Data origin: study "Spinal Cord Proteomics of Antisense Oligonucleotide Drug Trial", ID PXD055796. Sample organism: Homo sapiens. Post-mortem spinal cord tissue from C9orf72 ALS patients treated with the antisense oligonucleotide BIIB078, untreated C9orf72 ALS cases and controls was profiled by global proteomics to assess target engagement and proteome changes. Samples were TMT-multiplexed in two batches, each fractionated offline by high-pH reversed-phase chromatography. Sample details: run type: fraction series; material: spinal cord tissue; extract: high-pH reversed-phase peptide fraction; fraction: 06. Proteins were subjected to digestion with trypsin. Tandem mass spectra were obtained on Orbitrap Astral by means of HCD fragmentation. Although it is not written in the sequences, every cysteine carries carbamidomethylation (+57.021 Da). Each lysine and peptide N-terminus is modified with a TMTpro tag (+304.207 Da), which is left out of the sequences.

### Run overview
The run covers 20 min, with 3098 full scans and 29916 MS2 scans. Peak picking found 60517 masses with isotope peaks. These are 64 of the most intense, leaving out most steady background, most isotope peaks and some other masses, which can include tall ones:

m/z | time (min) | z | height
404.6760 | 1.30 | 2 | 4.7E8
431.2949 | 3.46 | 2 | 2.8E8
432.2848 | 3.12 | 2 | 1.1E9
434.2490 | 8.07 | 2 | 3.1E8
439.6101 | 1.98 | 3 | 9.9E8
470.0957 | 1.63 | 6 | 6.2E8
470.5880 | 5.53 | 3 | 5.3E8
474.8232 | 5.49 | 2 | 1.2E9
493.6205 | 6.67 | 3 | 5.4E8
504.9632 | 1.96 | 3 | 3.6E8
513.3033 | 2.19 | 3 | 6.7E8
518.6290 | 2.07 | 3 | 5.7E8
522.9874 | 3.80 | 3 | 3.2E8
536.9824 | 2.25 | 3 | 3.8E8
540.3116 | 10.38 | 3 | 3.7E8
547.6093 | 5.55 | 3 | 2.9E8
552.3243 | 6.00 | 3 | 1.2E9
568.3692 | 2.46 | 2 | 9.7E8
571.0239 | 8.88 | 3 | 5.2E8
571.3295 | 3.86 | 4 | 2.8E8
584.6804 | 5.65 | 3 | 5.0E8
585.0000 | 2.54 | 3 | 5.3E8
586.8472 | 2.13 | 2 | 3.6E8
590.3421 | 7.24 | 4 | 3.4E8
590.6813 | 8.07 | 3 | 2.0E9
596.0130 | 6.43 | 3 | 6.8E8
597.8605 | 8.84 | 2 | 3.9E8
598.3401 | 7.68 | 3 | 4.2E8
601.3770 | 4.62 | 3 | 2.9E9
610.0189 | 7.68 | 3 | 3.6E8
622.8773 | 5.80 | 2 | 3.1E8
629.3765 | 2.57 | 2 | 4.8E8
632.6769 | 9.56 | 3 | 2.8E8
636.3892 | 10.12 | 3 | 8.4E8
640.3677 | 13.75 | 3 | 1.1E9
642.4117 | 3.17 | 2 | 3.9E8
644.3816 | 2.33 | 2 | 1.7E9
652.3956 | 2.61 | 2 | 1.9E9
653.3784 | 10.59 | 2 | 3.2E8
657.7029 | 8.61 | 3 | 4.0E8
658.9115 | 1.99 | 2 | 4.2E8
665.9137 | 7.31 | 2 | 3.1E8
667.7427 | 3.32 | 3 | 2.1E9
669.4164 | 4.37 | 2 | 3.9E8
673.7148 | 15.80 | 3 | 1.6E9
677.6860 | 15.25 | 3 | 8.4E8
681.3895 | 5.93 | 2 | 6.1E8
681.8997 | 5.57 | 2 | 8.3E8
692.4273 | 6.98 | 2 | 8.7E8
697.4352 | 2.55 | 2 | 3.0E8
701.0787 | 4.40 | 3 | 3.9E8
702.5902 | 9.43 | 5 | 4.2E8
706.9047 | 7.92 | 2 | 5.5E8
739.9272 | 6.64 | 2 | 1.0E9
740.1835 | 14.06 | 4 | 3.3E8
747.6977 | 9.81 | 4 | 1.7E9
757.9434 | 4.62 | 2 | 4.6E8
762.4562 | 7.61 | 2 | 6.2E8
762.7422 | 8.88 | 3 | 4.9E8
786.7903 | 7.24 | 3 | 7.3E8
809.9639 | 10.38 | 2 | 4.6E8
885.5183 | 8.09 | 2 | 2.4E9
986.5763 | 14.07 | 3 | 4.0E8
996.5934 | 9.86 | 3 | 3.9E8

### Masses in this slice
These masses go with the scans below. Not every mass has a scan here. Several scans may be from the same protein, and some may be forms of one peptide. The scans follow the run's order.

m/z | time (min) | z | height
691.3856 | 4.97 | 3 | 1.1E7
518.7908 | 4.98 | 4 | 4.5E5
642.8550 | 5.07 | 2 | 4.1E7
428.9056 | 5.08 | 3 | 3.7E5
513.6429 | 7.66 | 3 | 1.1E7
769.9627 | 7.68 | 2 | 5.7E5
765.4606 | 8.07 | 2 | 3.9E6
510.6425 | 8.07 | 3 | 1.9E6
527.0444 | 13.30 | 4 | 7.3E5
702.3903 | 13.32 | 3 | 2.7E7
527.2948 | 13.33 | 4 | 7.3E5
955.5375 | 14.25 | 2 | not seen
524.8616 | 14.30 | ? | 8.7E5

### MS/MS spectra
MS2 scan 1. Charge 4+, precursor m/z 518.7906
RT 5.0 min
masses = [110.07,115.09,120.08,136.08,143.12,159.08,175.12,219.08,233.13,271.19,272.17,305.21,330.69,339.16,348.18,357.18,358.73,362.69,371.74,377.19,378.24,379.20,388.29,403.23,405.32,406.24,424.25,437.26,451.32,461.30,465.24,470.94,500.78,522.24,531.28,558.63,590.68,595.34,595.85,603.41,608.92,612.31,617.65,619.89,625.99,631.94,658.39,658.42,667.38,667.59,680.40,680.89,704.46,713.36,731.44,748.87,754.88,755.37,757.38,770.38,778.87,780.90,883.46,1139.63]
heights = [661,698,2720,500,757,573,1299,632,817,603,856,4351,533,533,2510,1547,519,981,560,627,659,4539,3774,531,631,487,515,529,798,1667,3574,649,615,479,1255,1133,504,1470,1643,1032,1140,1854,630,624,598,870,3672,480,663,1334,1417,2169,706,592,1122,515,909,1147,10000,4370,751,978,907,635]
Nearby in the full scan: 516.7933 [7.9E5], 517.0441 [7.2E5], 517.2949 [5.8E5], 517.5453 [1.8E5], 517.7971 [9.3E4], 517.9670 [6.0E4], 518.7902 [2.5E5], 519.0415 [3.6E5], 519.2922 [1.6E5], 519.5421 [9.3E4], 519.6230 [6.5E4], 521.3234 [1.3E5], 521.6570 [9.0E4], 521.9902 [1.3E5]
Fragment ions: 175.12 -> y1 +R; 403.23 -> y3 +VE; 531.28 -> y4 +Q; 757.38 -> y6 +PE; 379.20 -> y6^2+; 595.34 -> y7^2+ +K; 680.40 -> y9^2+ +GL; 465.24 -> b1 +C; 612.31 -> b2 +F; 713.36 -> b3 +T; 770.38 -> b4 +G; 883.46 -> b5 +L; 658.39 -> b6^2+ +K; 437.26 -> a1; 159.08 -> internal TG; 603.41 -> internal GLK; 704.46 -> internal TGLK; 120.08 -> imm(F); 305.21 -> cleaved tag; 595.85 -> y7^2+ isotope
Ranked matches: {"CFTGLKPEQVER": "99%"}
From: Aspartate aminotransferase, mitochondrial (GOT2, P00505)

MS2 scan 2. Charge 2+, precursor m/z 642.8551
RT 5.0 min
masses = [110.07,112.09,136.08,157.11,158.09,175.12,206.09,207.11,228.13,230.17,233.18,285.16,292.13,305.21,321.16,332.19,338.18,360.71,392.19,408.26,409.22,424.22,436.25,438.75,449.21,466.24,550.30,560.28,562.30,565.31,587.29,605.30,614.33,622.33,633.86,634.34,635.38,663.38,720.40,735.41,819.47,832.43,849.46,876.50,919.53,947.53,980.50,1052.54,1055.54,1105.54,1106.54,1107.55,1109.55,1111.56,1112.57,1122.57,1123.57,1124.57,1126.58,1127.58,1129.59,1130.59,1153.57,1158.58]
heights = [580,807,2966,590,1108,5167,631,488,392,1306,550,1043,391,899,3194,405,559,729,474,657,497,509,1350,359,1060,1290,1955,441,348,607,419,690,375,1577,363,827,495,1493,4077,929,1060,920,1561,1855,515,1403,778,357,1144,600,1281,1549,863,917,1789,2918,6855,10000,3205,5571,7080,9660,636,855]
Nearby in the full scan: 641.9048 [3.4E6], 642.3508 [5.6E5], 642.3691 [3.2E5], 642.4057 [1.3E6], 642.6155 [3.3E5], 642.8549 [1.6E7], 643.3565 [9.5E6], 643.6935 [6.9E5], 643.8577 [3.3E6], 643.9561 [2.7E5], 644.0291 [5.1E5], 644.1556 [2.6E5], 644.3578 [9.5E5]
Fragment ions: 175.12 -> y1 +R; 338.18 -> y2 +Y; 409.22 -> y3 +A; 466.24 -> y4 +G; 565.31 -> y5 +V; 622.33 -> y6 +G; 735.41 -> y7 +L; 849.46 -> y8 +N; 436.25 -> b1 +M; 550.30 -> b2 +N; 663.38 -> b3 +L; 720.40 -> b4 +G; 819.47 -> b5 +V; 876.50 -> b6 +G; 947.53 -> b7 +A; 158.09 -> y1-NH3; 321.16 -> y2-NH3; 392.19 -> y3-NH3; 449.21 -> y4-NH3; 605.30 -> y6-NH3; 832.43 -> y8-NH3; 408.26 -> a1; 635.38 -> a3; 919.53 -> a7; 633.86 -> prec-H2O^2+; 634.34 -> prec-NH3^2+; 228.13 -> internal VGA; 285.16 -> internal NLG; 292.13 -> internal GAY; 112.09 -> imm(R-NH3); 136.08 -> imm(Y); 305.21 -> cleaved tag
Ranked matches: {"MNLGVGAYR": "99%"}
From: Aspartate aminotransferase, mitochondrial (GOT2, P00505)

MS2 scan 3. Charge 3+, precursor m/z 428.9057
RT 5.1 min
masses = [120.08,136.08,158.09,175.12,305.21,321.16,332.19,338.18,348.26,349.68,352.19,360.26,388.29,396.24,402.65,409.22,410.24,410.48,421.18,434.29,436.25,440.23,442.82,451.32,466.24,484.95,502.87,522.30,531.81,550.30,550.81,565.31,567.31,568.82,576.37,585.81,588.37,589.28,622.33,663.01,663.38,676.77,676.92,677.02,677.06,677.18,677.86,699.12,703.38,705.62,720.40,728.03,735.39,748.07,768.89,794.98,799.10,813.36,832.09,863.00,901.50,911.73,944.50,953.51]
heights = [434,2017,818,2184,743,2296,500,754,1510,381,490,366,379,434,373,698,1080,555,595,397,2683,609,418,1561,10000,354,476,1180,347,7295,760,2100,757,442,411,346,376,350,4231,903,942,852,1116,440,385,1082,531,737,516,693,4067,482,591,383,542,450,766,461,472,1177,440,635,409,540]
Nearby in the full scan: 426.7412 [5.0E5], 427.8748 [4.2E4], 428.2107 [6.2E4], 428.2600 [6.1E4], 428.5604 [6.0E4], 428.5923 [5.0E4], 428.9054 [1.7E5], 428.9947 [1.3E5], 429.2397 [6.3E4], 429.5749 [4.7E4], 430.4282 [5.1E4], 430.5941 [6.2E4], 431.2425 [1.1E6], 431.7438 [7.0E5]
Same neutral mass as scan 2, in a different charge state and at about the same time. Shared peaks include that scan's b3, b4, y1, y2, y3, y4, y5 and y6.
Fragment ions: 175.12 -> y1 +R; 338.18 -> y2 +Y; 409.22 -> y3 +A; 466.24 -> y4 +G; 565.31 -> y5 +V; 622.33 -> y6 +G; 436.25 -> b1 +M; 550.30 -> b2 +N; 663.38 -> b3 +L; 720.40 -> b4 +G; 158.09 -> y1-NH3; 321.16 -> y2-NH3; 703.38 -> b4-NH3; 522.30 -> a2; 136.08 -> imm(Y); 305.21 -> cleaved tag
Ranked matches: {"MNLGVGAYR": "99%"}
From: Aspartate aminotransferase, mitochondrial (GOT2, P00505)

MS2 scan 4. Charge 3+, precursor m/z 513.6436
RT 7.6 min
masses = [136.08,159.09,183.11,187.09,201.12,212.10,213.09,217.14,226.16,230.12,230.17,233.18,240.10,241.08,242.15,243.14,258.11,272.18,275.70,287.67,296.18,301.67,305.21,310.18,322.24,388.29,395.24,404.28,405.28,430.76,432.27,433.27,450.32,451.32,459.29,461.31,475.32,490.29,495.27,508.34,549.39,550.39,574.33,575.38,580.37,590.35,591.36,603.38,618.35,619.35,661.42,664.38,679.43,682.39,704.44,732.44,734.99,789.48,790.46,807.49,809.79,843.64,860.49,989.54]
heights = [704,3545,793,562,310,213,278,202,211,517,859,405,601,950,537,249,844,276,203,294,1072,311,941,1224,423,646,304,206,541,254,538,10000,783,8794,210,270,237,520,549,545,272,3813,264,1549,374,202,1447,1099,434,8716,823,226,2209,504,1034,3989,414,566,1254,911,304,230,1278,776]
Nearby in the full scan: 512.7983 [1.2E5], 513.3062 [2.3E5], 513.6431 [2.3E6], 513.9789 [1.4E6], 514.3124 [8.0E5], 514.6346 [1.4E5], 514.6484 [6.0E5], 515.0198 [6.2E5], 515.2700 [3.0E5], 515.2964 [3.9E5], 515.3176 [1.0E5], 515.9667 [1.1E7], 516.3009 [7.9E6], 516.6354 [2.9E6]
Fragment ions: 451.32 -> y1 +K; 226.16 -> y1^2+; 550.39 -> y2 +V; 275.70 -> y2^2+; 679.43 -> y3 +E; 807.49 -> y4 +Q; 433.27 -> b1 +Q; 619.35 -> b2 +W; 732.44 -> b3 +L; 860.49 -> b4 +Q; 989.54 -> b5 +E; 661.42 -> y3-H2O; 789.48 -> y4-H2O; 790.46 -> y4-NH3; 395.24 -> y4-H2O^2+; 405.28 -> a1; 591.36 -> a2; 704.44 -> a3; 230.12 -> internal QE-CO; 240.10 -> internal QE-H2O; 242.15 -> internal LQ; 258.11 -> internal QE; 159.09 -> imm(W); 305.21 -> cleaved tag
Ranked matches: {"QWLQEVK": "99%"}
From: Aspartate aminotransferase, mitochondrial (GOT2, P00505)

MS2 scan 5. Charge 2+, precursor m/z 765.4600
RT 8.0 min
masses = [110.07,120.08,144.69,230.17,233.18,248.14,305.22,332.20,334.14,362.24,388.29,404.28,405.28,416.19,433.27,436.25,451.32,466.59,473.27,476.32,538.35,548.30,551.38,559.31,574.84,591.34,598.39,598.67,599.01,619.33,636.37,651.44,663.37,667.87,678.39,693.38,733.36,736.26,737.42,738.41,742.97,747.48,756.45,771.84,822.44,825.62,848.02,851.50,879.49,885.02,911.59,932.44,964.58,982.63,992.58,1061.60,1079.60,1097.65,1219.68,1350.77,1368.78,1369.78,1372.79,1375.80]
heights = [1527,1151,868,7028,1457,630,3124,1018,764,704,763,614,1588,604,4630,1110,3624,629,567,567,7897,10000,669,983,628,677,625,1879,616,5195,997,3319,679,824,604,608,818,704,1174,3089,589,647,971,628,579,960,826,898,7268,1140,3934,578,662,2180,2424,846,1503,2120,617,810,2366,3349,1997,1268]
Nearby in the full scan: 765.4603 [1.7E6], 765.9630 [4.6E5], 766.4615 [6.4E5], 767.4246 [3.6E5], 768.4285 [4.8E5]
Fragment ions: 451.32 -> y1 +K; 538.35 -> y2 +S; 651.44 -> y3 +L; 911.59 -> y5 +FL; 982.63 -> y6 +A; 1097.65 -> y7 +D; 433.27 -> b1 +Q; 548.30 -> b2 +D; 619.33 -> b3 +A; 879.49 -> b5 +FL; 992.58 -> b6 +L; 1079.60 -> b7 +S; 1061.60 -> b7-H2O; 405.28 -> a1; 591.34 -> a3; 851.50 -> a5; 964.58 -> a6; 756.45 -> prec-H2O^2+; 332.20 -> internal AFL; 334.14 -> internal DAF; 120.08 -> imm(F)
Ranked matches: {"QDAFLLSK": "99%"}
From: Thimet oligopeptidase (THOP1, P52888)

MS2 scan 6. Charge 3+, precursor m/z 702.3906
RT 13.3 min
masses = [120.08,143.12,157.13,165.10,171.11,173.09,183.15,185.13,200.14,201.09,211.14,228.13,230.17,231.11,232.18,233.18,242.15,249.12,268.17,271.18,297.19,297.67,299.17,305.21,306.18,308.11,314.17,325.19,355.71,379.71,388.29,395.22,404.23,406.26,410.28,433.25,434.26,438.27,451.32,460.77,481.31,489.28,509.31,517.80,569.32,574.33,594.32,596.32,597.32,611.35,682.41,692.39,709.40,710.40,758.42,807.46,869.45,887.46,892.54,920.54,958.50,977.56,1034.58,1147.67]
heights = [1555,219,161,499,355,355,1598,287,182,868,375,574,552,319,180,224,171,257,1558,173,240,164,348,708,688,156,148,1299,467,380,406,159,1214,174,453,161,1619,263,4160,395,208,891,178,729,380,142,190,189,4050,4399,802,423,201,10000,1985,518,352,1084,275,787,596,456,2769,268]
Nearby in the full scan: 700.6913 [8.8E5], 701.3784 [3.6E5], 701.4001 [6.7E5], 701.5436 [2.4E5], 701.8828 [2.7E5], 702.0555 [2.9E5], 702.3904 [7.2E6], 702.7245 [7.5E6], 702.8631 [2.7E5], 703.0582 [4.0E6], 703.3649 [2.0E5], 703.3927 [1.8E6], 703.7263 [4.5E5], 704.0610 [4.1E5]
Fragment ions: 451.32 -> y1 +K; 611.35 -> y2 +C; 306.18 -> y2^2+; 758.42 -> y3 +F; 379.71 -> y3^2+; 887.46 -> y4 +E; 958.50 -> y5 +A; 434.26 -> b1 +E; 597.32 -> b2 +Y; 710.40 -> b3 +L; 807.46 -> b4 +P; 920.54 -> b5 +I; 977.56 -> b6 +G; 1034.58 -> b7 +G; 1147.67 -> b8 +L; 594.32 -> y2-NH3; 297.67 -> y2-NH3^2+; 869.45 -> y4-H2O; 692.39 -> b3-H2O; 406.26 -> a1; 569.32 -> a2; 682.41 -> a3; 892.54 -> a5; 143.12 -> internal IG-CO; 157.13 -> internal LA-CO; 171.11 -> internal IG; 173.09 -> internal AE-CO; 183.15 -> internal LP-CO; 185.13 -> internal LA; 201.09 -> internal AE; 211.14 -> internal LP; 228.13 -> internal IGG; 242.15 -> internal GLA; 268.17 -> internal PIG; 299.17 -> internal GGLA; 308.11 -> internal FC; 314.17 -> internal LAE; 325.19 -> internal PIGG; 438.27 -> internal PIGGL; 509.31 -> internal PIGGLA; 120.08 -> imm(F); 305.21 -> cleaved tag
Ranked matches: {"EYLPIGGLAEFCK": "99%"}
From: Aspartate aminotransferase, mitochondrial (GOT2, P00505)

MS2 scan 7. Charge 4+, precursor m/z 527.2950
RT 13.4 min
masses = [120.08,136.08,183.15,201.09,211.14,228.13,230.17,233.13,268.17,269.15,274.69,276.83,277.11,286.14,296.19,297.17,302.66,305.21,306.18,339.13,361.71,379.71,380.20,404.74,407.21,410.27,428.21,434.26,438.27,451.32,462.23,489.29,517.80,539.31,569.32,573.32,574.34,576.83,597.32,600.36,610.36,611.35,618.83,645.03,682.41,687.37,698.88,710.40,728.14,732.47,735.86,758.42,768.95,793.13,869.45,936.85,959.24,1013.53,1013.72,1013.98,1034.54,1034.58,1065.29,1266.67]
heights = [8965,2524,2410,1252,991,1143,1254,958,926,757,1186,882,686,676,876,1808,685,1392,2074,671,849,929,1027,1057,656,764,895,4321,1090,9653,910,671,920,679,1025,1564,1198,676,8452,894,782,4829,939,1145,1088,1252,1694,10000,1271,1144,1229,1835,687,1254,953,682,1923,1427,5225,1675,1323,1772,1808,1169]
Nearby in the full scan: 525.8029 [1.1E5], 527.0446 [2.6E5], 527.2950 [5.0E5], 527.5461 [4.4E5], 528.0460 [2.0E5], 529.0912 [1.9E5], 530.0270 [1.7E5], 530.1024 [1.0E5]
Fragment ions: 451.32 -> y1 +K; 611.35 -> y2 +C; 306.18 -> y2^2+; 758.42 -> y3 +F; 379.71 -> y3^2+; 434.26 -> b1 +E; 597.32 -> b2 +Y; 710.40 -> b3 +L; 1034.58 -> b7; 869.45 -> y4-H2O; 569.32 -> a2; 682.41 -> a3; 183.15 -> internal LP-CO; 201.09 -> internal AE; 211.14 -> internal LP; 228.13 -> internal IGG; 438.27 -> internal PIGGL; 120.08 -> imm(F); 136.08 -> imm(Y); 305.21 -> cleaved tag
Ranked matches: {"EYLPIGGLAEFCK at M+1": "99%"}
From: Aspartate aminotransferase, mitochondrial (GOT2, P00505)

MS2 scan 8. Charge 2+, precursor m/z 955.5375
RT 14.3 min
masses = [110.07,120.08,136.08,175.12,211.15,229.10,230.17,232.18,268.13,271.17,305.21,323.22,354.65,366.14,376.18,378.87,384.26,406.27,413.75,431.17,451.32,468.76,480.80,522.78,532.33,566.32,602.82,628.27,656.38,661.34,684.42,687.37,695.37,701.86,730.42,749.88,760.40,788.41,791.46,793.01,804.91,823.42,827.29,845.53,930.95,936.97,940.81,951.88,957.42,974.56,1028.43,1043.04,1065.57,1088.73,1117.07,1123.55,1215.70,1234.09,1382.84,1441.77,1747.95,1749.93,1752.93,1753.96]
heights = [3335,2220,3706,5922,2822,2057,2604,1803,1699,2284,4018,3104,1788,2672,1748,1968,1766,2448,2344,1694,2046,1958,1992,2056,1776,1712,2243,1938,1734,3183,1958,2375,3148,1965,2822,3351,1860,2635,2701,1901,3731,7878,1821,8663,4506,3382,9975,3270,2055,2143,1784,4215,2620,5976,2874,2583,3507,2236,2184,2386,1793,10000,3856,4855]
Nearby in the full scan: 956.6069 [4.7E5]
Fragment ions: 175.12 -> y1 +R; 845.53 -> y7; 974.56 -> y8 +E; 1215.70 -> y10 +QI; 566.32 -> b2 +FN; 695.37 -> b3 +E; 823.42 -> b4 +Q; 271.17 -> y2-NH3; 384.26 -> y3-NH3; 1441.77 -> y12-NH3; 120.08 -> imm(F); 136.08 -> imm(Y); 305.21 -> cleaved tag
Ranked matches: {"FNEQIEPIYALLR": "99%"}
From: General transcription factor IIE subunit 1 (GTF2E1, P29083)

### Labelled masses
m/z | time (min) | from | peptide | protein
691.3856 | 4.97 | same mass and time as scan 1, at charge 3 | CFTGLKPEQVER | GOT2
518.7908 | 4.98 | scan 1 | CFTGLKPEQVER | GOT2
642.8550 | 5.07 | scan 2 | MNLGVGAYR | GOT2
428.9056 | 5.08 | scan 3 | MNLGVGAYR | GOT2
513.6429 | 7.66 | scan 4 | QWLQEVK | GOT2
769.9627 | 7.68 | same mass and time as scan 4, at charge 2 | QWLQEVK | GOT2
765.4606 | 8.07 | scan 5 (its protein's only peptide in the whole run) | QDAFLLSK | THOP1 (rests on one peptide)
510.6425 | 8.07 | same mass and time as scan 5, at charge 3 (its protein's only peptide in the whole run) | QDAFLLSK | THOP1 (rests on one peptide)
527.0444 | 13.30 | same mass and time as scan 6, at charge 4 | EYLPIGGLAEFCK | GOT2
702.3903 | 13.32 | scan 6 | EYLPIGGLAEFCK | GOT2
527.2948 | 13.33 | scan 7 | EYLPIGGLAEFCK at M+1 | GOT2
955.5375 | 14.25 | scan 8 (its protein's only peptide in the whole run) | FNEQIEPIYALLR | GTF2E1 (rests on one peptide)
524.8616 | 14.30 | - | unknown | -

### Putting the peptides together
- Scans 1, 2, 3, 4, 6 and 7: 4 peptides of Aspartate aminotransferase, mitochondrial (GOT2, P00505). These scans cover residues 60-68, 95-107, 339-345 and 382-393 of its 430 residues.